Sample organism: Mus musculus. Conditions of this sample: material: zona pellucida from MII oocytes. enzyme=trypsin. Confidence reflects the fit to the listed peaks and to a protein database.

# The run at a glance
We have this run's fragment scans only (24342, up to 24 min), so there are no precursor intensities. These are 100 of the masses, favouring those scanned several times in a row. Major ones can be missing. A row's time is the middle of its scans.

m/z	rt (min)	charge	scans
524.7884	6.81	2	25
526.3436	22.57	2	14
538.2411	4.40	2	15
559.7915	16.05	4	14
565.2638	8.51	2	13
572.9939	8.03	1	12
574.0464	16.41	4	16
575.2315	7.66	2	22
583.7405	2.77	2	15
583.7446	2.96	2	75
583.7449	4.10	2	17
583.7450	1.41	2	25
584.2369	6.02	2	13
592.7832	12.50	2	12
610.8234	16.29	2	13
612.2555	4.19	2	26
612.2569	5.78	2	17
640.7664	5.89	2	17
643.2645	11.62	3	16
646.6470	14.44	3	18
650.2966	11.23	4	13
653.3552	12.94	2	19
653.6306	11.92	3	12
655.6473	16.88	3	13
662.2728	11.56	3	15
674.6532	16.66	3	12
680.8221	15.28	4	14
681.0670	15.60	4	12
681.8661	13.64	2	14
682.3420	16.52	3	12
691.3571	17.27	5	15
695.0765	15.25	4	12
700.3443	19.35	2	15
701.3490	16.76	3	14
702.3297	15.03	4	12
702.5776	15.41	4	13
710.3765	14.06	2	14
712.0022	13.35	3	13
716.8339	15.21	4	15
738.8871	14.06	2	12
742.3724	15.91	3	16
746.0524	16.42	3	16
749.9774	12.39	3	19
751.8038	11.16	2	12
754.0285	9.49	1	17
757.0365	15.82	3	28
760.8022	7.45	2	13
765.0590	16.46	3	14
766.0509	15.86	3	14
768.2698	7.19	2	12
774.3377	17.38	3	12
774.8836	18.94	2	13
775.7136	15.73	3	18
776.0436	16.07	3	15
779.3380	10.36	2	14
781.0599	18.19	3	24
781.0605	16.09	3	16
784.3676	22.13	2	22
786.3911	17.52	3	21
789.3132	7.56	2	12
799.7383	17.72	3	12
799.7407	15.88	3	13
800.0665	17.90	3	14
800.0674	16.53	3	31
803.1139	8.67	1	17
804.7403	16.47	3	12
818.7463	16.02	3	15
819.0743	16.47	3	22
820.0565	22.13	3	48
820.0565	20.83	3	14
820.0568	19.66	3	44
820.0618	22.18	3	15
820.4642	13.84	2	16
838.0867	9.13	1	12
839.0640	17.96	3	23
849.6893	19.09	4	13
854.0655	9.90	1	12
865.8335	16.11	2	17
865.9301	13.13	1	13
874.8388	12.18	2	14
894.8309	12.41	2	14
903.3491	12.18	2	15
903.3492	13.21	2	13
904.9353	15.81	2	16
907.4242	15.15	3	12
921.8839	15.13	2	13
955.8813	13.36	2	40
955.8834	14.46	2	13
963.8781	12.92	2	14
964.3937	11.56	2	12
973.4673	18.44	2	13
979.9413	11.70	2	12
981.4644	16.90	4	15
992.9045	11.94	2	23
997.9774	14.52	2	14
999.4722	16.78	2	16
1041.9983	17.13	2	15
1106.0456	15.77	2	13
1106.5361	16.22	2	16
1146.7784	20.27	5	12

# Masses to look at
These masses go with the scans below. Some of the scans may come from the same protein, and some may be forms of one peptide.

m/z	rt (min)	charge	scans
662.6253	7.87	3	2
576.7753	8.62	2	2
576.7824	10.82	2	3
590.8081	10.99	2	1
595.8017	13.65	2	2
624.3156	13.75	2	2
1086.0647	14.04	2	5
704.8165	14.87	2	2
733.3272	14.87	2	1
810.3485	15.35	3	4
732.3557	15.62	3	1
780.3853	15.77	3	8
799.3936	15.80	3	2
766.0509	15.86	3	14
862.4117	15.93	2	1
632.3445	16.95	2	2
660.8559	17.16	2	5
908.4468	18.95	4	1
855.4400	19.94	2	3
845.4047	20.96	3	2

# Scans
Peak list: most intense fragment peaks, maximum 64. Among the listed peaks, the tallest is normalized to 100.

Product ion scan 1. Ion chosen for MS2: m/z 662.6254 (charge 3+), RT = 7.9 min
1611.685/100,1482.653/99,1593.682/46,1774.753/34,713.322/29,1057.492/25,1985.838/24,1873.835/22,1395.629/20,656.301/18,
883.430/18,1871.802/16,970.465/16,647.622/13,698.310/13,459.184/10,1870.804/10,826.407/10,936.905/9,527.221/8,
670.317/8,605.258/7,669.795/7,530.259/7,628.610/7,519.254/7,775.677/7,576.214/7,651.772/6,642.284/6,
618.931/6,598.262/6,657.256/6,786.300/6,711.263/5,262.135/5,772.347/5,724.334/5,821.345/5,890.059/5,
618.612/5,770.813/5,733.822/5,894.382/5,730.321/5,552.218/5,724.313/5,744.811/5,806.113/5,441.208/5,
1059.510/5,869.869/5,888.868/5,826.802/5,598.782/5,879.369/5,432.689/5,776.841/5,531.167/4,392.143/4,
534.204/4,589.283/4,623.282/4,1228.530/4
Identified fragments:
y4: 519.254
y5 +H: 656.301
y6 +G: 713.322
y7 +L: 826.407
y8 +G: 883.430
y9 +S: 970.465
y10 +S: 1057.492
y13(2+) +SGH: 669.795
y14 +G: 1395.629
y14(2+): 698.310
y15 +S: 1482.653
y16 +E: 1611.685
y17 +Y: 1774.753
y18 +P: 1871.802
b11(2+): 552.218
y16-H2O: 1593.682
y17-NH3(2+): 879.369
precursor: 1985.838
Match: (cam)-GPYESGSGHSSGLGHQESR (prob. 0.65); alternatively GPYE(cam)SGSGHSSGLGHQESR (prob. 0.20); alternatively other (prob. 0.15)
Too few site-determining ions to place the modification firmly.
Source protein: Hornerin (HRNR, Q86YZ3, Homo sapiens), a common contaminant, if the peptide is right

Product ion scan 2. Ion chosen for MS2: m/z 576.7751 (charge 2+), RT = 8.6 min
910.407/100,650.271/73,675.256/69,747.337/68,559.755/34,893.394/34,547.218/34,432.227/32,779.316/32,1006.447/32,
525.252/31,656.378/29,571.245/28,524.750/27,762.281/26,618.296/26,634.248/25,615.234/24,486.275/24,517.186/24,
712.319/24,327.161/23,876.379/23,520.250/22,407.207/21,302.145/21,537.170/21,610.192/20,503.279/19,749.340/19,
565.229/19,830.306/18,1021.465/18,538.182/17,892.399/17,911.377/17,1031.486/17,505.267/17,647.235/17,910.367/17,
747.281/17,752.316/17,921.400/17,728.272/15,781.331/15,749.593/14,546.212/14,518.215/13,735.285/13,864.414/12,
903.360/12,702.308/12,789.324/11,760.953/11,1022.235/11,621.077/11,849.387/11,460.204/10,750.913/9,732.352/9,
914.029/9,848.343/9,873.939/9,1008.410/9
Identified fragments:
y4: 503.279
y7 +YED: 910.407
b5: 650.271
b6 +E: 779.316
b7 +I: 892.399
b8 +N: 1006.447
y7-NH3: 893.394
y8-NH3: 1021.465
b4-NH3: 518.215
b6-NH3: 762.281
Match: NKYEDEINK (prob. 0.65); alternatively other (prob. 0.35)
Source protein: Keratin, type II cytoskeletal 1 (KRT1, P04264, Homo sapiens) (or a close relative), a common contaminant, if the peptide is right

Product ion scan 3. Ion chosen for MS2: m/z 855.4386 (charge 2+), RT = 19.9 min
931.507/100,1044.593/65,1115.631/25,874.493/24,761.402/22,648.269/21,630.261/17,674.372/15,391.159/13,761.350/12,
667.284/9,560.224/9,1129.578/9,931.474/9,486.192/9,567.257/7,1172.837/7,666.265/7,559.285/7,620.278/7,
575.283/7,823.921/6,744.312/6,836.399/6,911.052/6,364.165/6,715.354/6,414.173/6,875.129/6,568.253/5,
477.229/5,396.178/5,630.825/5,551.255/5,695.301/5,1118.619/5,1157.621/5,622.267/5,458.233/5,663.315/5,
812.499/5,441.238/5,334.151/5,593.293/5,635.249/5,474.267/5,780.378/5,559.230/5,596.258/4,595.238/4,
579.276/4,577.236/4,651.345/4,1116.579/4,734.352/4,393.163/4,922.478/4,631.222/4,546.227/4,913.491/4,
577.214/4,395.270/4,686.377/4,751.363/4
Identified fragments:
y4: 474.267
y6 +VT: 674.372
y7 +S: 761.402
y8 +L: 874.493
y9 +G: 931.507
y10 +I: 1044.593
y11 +A: 1115.631
y12(2+) +W: 651.345
b5: 595.238
b8 +AIG: 836.399
y9-H2O: 913.491
y13-NH3(2+): 686.377
b4-H2O: 391.159
b5-H2O: 577.236
b6-H2O: 648.269
b7-H2O: 761.350
b9-H2O: 931.474
int SWAI: 458.233
Match: GYTSWAIGLSVTDLAR (prob. 0.90)
Source protein: L-lactate dehydrogenase C chain (Ldhc, P00342)

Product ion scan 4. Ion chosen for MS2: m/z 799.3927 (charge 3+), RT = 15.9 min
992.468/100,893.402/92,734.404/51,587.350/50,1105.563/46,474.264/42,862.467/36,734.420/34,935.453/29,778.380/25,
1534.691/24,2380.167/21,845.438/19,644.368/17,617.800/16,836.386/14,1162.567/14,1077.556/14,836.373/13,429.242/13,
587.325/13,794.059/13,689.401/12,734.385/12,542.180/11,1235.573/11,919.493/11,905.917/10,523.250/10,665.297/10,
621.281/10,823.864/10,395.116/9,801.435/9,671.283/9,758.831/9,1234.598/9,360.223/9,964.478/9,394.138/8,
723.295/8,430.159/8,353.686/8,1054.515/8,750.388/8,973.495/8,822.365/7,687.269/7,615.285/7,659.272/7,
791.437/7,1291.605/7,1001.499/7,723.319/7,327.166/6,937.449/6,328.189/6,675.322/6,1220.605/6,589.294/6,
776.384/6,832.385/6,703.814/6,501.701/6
Identified fragments: no assignments
Match: no confident match

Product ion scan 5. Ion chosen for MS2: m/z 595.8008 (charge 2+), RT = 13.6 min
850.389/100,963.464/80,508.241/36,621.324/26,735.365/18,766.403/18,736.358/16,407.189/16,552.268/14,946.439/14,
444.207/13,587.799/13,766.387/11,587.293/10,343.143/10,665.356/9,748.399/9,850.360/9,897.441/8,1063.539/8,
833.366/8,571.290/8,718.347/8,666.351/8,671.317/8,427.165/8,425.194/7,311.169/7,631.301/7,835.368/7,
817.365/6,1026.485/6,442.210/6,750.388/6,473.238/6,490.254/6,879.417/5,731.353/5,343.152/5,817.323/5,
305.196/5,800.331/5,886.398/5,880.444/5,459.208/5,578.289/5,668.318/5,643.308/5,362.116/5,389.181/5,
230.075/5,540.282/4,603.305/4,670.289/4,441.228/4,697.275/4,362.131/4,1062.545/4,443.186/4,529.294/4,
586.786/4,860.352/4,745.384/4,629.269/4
Identified fragments:
y3 +MEK: 407.189
y4 +T: 508.241
y5 +L: 621.324
y5(2+): 311.169
y6 +N: 735.365
y7 +D: 850.389
y8 +L: 963.464
y9 +V: 1062.545
y3-H2O: 389.181
y5-H2O: 603.305
y6-NH3: 718.347
y7-NH3: 833.366
y8-NH3: 946.439
y8-H2O(2+): 473.238
b5-H2O: 552.268
b6-H2O: 665.356
b6-NH3: 666.351
b7-H2O: 766.403
b8-H2O: 897.441
b9-H2O: 1026.485
precursor-NH3(2+): 587.293
int DN: 230.075
int DNLT: 444.207
precursor-NH3(2+) isotope: 587.799
Match: QVLDNLTMEK (prob. 0.99)
Source protein: Keratin, type I cytoskeletal 9 (KRT9, P35527, Homo sapiens) (or a close relative), a common contaminant

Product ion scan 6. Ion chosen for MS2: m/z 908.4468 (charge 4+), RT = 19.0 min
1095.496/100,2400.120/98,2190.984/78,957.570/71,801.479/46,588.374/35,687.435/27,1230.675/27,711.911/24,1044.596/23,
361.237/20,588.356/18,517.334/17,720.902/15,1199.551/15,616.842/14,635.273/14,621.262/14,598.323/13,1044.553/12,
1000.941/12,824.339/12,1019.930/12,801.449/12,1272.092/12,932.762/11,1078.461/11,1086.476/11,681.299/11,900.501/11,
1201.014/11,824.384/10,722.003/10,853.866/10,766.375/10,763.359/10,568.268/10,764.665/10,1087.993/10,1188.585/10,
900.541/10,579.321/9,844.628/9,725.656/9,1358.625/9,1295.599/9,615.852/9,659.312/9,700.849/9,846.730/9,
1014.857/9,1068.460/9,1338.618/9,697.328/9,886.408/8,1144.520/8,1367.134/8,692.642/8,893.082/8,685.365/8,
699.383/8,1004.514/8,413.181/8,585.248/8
Identified fragments:
y5: 517.334
y6 +A: 588.374
y7 +V: 687.435
y8 +N: 801.479
y9 +V: 900.541
y10 +G: 957.570
y11 +S: 1044.596
y12 +W: 1230.675
y12(2+): 615.852
y14(2+) +PI: 720.902
b21: 2190.984
b22(2+) +P: 1144.520
b22(3+): 763.359
y14-H2O(2+): 711.911
Match: LGVN(deam)PTSC(cam)HGWVLGEHGDSSVPIWSGVNVAGVTLK (prob. 0.55); alternatively LGVNPTSC(cam)HGWVLGEHGDSSVPIWSGVNVAGVTLK at M+1 (prob. 0.15); alternatively other (prob. 0.30)
Deamidation and a 13C precursor both add about 1 Da.
Source protein: L-lactate dehydrogenase C chain (Ldhc, P00342), if the peptide is right

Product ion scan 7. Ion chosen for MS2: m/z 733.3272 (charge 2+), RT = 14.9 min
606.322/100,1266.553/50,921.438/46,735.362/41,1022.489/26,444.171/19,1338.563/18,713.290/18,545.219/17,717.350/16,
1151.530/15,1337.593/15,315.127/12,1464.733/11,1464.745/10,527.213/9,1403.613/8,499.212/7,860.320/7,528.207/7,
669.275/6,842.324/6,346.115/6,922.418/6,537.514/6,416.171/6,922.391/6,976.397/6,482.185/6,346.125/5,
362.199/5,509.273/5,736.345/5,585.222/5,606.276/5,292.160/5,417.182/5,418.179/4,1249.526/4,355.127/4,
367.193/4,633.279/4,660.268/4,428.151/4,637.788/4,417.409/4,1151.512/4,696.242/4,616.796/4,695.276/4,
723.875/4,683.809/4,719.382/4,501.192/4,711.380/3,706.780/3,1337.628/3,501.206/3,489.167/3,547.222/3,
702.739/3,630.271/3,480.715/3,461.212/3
Identified fragments:
y4: 362.199
y5 +F: 509.273
y6 +P: 606.322
y7 +E: 735.362
y8 +W: 921.438
y9 +T: 1022.489
y10 +E: 1151.530
y11 +D: 1266.553
y12 +A: 1337.593
b3 +(cam)-AAD: 315.127
b4 +E: 444.171
b5 +T: 545.219
y7-H2O: 717.350
y11-NH3: 1249.526
b5-H2O: 527.213
b6-H2O: 713.290
b7-H2O: 842.324
int DET: 346.125
Match: (cam)-AADETWEPFASGK (prob. 0.90)
Source protein: Transthyretin (TTR, O46375, Bos taurus), a common contaminant

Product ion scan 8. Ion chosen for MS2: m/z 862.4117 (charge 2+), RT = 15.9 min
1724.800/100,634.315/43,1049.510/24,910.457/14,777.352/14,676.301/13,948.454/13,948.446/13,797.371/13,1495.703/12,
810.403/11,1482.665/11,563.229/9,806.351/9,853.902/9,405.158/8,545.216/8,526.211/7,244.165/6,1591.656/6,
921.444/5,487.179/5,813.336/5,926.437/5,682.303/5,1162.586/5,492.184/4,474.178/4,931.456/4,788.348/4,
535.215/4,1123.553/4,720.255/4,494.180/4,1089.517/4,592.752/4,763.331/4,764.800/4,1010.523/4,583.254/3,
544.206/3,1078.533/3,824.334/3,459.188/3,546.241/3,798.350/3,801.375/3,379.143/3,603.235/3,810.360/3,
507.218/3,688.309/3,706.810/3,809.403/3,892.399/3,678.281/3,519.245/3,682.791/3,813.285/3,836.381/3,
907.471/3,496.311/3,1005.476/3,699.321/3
Identified fragments:
y5: 634.315
y6 +Y: 797.371
y7 +L: 910.457
y9 +NV: 1123.553
y12 +QDE: 1495.703
b8: 926.437
b9 +Y: 1089.517
y4-H2O: 519.245
Match: NLQDENVLYPEFNK at M+1 (prob. 0.80); alternatively other (prob. 0.20)
Source protein: Oviduct-specific glycoprotein (Ovgp1, Q62010), if the peptide is right

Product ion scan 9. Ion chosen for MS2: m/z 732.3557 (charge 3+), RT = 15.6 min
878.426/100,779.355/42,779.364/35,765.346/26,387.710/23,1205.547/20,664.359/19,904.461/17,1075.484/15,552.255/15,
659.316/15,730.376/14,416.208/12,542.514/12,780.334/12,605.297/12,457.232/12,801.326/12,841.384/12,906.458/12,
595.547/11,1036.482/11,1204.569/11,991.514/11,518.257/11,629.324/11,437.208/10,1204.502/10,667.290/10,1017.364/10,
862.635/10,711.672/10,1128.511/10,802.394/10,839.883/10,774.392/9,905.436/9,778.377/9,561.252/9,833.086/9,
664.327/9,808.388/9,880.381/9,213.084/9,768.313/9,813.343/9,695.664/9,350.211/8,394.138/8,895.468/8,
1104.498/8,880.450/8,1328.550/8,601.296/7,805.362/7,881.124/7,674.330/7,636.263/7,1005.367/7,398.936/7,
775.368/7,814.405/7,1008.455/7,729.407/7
Identified fragments:
y10: 1075.484
y12(2+) +LE: 659.316
b4: 437.208
b6 +NI: 664.327
b7 +D: 779.364
b8 +V: 878.426
b9 +L: 991.514
y7-H2O: 814.405
int EQFI: 518.257
Match: LGEHNIDVLEGGEQFID(-h2o)AEK (prob. 0.20); alternatively LGEHNIDVLEGGEQFIDAE(-h2o)K (prob. 0.10); alternatively other (prob. 0.70)
Too few site-determining ions to place the modification firmly.
Source protein: RIKEN cDNA 1810009J06 gene (1810009J06Rik, Q9CPN7), if the peptide is right

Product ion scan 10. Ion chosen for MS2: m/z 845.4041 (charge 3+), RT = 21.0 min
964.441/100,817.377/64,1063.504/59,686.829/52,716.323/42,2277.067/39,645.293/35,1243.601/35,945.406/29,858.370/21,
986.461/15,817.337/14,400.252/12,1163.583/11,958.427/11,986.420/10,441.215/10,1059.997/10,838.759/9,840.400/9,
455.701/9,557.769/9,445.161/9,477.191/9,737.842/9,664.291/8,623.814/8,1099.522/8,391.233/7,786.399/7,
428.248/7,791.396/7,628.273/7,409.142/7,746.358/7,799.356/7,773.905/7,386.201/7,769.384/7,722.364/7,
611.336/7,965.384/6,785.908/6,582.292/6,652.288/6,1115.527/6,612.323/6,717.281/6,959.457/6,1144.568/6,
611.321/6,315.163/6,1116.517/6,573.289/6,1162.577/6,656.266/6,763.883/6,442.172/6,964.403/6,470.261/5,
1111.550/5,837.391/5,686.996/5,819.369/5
Identified fragments:
y6: 645.293
y7 +A: 716.323
y8 +T: 817.377
y9 +F: 964.441
y10 +V: 1063.504
y11 +V: 1162.577
y21: 2277.067
b3 +(cam)-SLG: 315.163
b4 +I: 428.248
b6 +SP: 612.323
b11: 1243.601
b12(2+) +E: 686.829
b14(2+) +VV: 785.908
b19(2+): 1059.997
y6-NH3: 628.273
y8-H2O: 799.356
y11-H2O: 1144.568
y11-NH3(2+): 573.289
y14-H2O(2+): 746.358
a4: 400.252
int EFAE: 477.191
Match: (cam)-SLGISPFHEFAEVVFTANDSGPR (prob. 0.70); alternatively other (prob. 0.30)
Source protein: Transthyretin (TTR, O46375, Bos taurus), a common contaminant, if the peptide is right

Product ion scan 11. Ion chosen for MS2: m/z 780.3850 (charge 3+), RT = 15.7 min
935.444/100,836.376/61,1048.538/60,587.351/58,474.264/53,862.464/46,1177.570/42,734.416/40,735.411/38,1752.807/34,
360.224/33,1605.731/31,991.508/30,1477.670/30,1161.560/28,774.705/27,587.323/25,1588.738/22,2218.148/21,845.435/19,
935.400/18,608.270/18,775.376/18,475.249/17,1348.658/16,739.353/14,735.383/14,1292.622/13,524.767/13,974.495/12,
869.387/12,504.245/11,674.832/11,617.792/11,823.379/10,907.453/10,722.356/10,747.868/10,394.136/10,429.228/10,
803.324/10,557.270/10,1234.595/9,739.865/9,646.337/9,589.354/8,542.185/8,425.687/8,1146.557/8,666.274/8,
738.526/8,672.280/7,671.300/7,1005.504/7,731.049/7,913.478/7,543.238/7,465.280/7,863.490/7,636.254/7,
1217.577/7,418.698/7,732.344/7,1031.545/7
Identified fragments: no assignments
Match: not identified

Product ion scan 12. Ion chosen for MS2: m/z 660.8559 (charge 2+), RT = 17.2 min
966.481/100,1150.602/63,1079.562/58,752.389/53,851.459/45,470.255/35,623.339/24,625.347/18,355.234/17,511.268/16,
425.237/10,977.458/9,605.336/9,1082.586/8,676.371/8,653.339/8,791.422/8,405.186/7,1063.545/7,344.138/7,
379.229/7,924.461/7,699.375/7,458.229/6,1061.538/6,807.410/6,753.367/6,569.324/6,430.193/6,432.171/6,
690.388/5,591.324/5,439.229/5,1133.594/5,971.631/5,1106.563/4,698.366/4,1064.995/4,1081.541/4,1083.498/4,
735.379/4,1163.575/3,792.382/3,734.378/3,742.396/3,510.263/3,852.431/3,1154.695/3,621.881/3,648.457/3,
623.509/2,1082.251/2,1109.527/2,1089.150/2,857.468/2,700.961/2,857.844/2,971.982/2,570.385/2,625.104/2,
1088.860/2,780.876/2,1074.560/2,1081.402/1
Identified fragments:
y3 +TYR: 439.229
y4 +A: 510.263
y5 +I: 623.339
y6 +E: 752.389
y7 +V: 851.459
y8 +D: 966.481
y9 +L: 1079.562
y10 +A: 1150.602
b3 +(cam)-LAL: 355.234
b4 +D: 470.255
b5 +V: 569.324
b6 +E: 698.366
y5-H2O: 605.336
y6-H2O: 734.378
y9-H2O: 1061.538
Match: (cam)-LALDVEIATYR (prob. 0.90)
Source protein: Keratin, type II cytoskeletal 2 epidermal (KRT2, P35908, Homo sapiens) (or a close relative), a common contaminant

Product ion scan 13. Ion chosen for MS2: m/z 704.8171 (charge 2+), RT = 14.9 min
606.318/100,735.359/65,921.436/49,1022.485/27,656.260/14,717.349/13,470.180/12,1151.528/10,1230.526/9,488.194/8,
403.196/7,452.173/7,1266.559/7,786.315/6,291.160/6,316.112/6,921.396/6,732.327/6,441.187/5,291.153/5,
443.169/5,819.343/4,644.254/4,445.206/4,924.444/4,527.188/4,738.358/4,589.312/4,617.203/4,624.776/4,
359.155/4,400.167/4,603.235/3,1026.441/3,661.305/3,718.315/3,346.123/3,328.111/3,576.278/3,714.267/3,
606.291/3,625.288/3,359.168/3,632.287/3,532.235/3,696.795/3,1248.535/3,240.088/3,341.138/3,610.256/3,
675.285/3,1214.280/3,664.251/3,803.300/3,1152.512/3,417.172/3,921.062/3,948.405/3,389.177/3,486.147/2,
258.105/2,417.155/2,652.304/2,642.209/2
Against scan 7, this peptide measures about 57.02 Da lighter. Shared peaks include that scan's y6, y7, y8, y9, y10 and y11. Shifted by that mass: that scan's b3 to 258.105, b5 to 488.194.
Identified fragments:
y3 +SGK: 291.160
y6 +PFA: 606.318
y7 +E: 735.359
y8 +W: 921.436
y9 +T: 1022.485
y10 +E: 1151.528
y11 +D: 1266.559
b3 +AAD: 258.105
b5 +ET: 488.194
b7 +WE: 803.300
y7-H2O: 717.349
y11-H2O: 1248.535
y11-H2O(2+): 624.776
b5-H2O: 470.180
b6-H2O: 656.260
int ADE: 316.112
int DET-H2O: 328.111
int DET: 346.123
int PFAS: 403.196
int ADET: 417.155
int ETW: 417.172
int EPFA: 445.206
Match: AADETWEPFASGK (prob. 0.99)
Source protein: Transthyretin (TTR, O46375, Bos taurus), a common contaminant

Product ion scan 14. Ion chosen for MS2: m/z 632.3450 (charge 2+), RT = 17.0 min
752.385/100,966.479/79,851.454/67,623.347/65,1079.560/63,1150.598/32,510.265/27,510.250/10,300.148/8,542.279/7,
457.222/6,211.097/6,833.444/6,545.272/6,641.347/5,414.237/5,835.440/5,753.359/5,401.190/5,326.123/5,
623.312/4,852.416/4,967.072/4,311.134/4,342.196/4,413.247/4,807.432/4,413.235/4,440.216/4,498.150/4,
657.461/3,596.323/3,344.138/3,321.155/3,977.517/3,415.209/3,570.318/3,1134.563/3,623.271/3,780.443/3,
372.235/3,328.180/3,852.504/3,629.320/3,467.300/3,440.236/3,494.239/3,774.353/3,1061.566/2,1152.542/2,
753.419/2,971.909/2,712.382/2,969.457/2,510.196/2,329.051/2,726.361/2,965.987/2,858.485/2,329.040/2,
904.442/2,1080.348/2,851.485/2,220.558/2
Compared with scan 12, this peptide measures about 57.02 Da lighter. The peaks in common include that scan's y4, y5, y6, y7, y8, y9 and y10. Moved by the same mass: that scan's b4 to 413.235, b6 to 641.347.
Identified fragments:
y4: 510.265
y5 +I: 623.347
y6 +E: 752.385
y7 +V: 851.454
y8 +D: 966.479
y9 +L: 1079.560
y10 +A: 1150.598
b4: 413.235
b6 +VE: 641.347
y2-NH3: 321.155
y7-H2O: 833.444
int LDV: 328.180
int VEI: 342.196
int LDVE: 457.222
Match: LALDVEIATYR (prob. 0.99)
Source protein: Keratin, type II cytoskeletal 2 epidermal (KRT2, P35908, Homo sapiens) (or a close relative), a common contaminant

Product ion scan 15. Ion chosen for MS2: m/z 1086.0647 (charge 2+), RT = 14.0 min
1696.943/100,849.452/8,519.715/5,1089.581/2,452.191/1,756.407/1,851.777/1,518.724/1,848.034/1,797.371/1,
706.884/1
Identified fragments: no assignments
Match: no peptide assigned

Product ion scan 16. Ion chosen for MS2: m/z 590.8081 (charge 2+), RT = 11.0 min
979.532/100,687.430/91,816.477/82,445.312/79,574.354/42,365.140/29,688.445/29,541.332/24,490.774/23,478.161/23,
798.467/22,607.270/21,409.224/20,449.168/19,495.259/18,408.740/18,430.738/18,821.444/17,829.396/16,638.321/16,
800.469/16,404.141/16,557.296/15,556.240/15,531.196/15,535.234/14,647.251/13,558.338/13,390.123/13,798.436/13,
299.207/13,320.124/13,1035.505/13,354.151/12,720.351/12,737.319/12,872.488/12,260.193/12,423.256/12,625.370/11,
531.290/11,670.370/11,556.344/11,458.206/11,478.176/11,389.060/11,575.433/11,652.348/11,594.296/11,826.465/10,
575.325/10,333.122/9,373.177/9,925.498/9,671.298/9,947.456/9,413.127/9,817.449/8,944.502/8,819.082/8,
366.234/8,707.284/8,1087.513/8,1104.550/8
Identified fragments:
y2 +IK: 260.193
y4 +GK: 445.312
y5 +E: 574.354
y6 +L: 687.430
y7 +E: 816.477
y7(2+): 408.740
y8 +Y: 979.532
b3 +SNY: 365.140
b5 +EL: 607.270
y5-H2O: 556.344
y7-H2O: 798.467
int GKI: 299.207
int YELE: 535.234
Match: SNYELEGKIK (prob. 0.99)
Source protein: Keratin, type I cytoskeletal 10 (KRT10, P13645, Homo sapiens) (or a close relative), a common contaminant

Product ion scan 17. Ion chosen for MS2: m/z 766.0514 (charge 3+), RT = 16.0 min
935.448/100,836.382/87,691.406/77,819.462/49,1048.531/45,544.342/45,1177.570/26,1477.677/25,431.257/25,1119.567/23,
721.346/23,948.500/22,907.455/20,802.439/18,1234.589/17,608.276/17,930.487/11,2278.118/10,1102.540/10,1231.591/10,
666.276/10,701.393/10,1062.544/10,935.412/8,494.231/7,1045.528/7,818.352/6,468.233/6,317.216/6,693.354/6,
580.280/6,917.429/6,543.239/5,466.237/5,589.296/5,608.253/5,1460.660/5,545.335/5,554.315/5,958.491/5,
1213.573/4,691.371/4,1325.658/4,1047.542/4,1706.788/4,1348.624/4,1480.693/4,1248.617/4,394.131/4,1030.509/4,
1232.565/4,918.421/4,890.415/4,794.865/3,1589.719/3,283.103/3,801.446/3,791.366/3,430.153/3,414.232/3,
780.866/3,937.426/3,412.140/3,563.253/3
Identified fragments: no assignments
Match: unidentified

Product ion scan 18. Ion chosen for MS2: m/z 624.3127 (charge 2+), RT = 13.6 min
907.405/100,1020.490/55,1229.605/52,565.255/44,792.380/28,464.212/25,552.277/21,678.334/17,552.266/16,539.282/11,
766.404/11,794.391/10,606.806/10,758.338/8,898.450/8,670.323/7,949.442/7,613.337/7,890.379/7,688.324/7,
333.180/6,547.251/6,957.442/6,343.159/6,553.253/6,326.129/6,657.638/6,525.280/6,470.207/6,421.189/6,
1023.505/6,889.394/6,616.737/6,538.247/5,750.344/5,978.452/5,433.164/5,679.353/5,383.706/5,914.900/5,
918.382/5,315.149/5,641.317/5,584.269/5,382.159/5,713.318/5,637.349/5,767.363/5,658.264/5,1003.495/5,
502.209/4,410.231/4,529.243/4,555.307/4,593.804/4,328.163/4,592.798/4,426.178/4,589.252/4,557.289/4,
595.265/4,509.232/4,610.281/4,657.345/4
Identified fragments:
y3 +ME(cam)K: 464.212
y4 +T: 565.255
y5 +L: 678.334
y6 +N: 792.380
y7 +D: 907.405
y8 +L: 1020.490
y4-H2O: 547.251
y7-H2O: 889.394
y7-NH3: 890.379
b5-H2O: 552.277
b5-NH3: 553.253
b7-H2O: 766.404
int LDN: 343.159
Match: QVLDNLTME(cam)K (prob. 0.45); alternatively QVLDNLTM(cam)EK (prob. 0.25); alternatively other (prob. 0.30)
Too few site-determining ions to place the modification firmly.
Source protein: Keratin, type I cytoskeletal 9 (KRT9, P35527, Homo sapiens) (or a close relative), a common contaminant, if the peptide is right

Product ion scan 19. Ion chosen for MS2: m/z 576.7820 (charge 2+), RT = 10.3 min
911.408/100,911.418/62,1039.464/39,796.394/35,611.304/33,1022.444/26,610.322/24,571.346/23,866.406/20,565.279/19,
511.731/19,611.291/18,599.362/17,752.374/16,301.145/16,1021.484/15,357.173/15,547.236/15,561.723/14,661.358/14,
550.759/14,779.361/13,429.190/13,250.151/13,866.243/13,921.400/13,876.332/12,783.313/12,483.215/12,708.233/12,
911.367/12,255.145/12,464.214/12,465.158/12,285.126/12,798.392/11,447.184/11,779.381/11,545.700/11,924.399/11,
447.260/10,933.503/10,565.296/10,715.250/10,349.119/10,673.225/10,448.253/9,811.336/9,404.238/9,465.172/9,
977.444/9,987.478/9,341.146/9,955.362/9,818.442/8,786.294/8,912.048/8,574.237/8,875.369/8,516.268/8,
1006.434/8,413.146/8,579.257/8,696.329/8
Identified fragments:
y3 +DK(cam)K: 447.260
y4 +Y: 610.322
y5 +W: 796.394
y6 +D: 911.418
y7 +Q: 1039.464
b3 +IQD: 357.173
y5-NH3: 779.381
y7-H2O: 1021.484
y7-NH3: 1022.444
y7-NH3(2+): 511.731
int YDK(cam): 464.214
int DWY: 465.172
Match: IQDWYDK(cam)K (prob. 0.35); alternatively IQDWYD(cam)KK (prob. 0.35); alternatively other (prob. 0.30)
Too few site-determining ions to place the modification firmly.
Source protein: Keratin, type I cytoskeletal 9 (KRT9, P35527, Homo sapiens) (or a close relative), a common contaminant, if the peptide is right

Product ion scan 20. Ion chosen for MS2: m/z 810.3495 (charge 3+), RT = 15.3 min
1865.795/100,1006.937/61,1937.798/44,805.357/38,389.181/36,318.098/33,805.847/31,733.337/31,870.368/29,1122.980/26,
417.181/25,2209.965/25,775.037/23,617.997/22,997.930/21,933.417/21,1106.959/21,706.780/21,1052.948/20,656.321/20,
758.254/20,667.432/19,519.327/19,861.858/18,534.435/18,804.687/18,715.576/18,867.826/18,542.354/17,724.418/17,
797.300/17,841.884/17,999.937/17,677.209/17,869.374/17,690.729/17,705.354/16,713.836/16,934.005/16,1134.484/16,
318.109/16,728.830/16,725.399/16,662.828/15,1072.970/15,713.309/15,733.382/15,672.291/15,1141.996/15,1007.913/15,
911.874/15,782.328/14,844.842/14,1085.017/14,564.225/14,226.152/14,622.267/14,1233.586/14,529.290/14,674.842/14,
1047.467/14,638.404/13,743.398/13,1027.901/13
Identified fragments:
y23(2+): 1047.467
b9(2+): 389.181
b22: 1937.798
b16-NH3(2+): 706.780
Match: AGGFSGGRSSC(cam)GSGFGSGYGGSLGGSR at M+3 (prob. 0.55); alternatively other (prob. 0.45)
Source protein: Keratin, type II cytoskeletal 2 oral (Krt76, Q3UV17) (or a close relative), a common contaminant, if the peptide is right

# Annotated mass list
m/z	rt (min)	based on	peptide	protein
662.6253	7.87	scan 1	(cam)-GPYESGSGHSSGLGHQESR (uncertain)	HRNR of Homo sapiens, a contaminant, if the peptide is right
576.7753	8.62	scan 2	NKYEDEINK (uncertain)	KRT1 of Homo sapiens (or a close relative), a contaminant, if the peptide is right
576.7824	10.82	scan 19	IQDWYDK(cam)K (only a guess)	KRT9 of Homo sapiens (or a close relative), a contaminant, if the peptide is right
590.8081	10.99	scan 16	SNYELEGKIK	KRT10 of Homo sapiens (or a close relative), a contaminant
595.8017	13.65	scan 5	QVLDNLTMEK	KRT9 of Homo sapiens (or a close relative), a contaminant
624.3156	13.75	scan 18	QVLDNLTME(cam)K (only a guess)	KRT9 of Homo sapiens (or a close relative), a contaminant, if the peptide is right
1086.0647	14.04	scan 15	unknown	-
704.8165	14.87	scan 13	AADETWEPFASGK	TTR of Bos taurus, a contaminant
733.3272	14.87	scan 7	(cam)-AADETWEPFASGK	TTR of Bos taurus, a contaminant
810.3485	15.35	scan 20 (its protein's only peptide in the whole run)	AGGFSGGRSSC(cam)GSGFGSGYGGSLGGSR at M+3 (uncertain)	Krt76 (or a close relative), a contaminant, if the peptide is right (rests on one peptide)
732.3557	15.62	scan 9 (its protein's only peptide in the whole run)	LGEHNIDVLEGGEQFID(-h2o)AEK (only a guess)	RIKEN cDNA 1810009J06 gene (Q9CPN7), if the peptide is right (rests on one peptide)
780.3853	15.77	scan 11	unknown	-
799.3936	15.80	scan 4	unknown	-
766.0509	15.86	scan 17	unknown	-
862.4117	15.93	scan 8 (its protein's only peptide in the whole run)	NLQDENVLYPEFNK at M+1 (uncertain)	Ovgp1, if the peptide is right (rests on one peptide)
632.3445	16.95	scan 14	LALDVEIATYR	KRT2 of Homo sapiens (or a close relative), a contaminant
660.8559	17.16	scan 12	(cam)-LALDVEIATYR	KRT2 of Homo sapiens (or a close relative), a contaminant
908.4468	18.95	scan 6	LGVN(deam)PTSC(cam)HGWVLGEHGDSSVPIWSGVNVAGVTLK (uncertain)	Ldhc, if the peptide is right
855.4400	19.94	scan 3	GYTSWAIGLSVTDLAR	Ldhc
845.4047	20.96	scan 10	(cam)-SLGISPFHEFAEVVFTANDSGPR (uncertain)	TTR of Bos taurus, a contaminant, if the peptide is right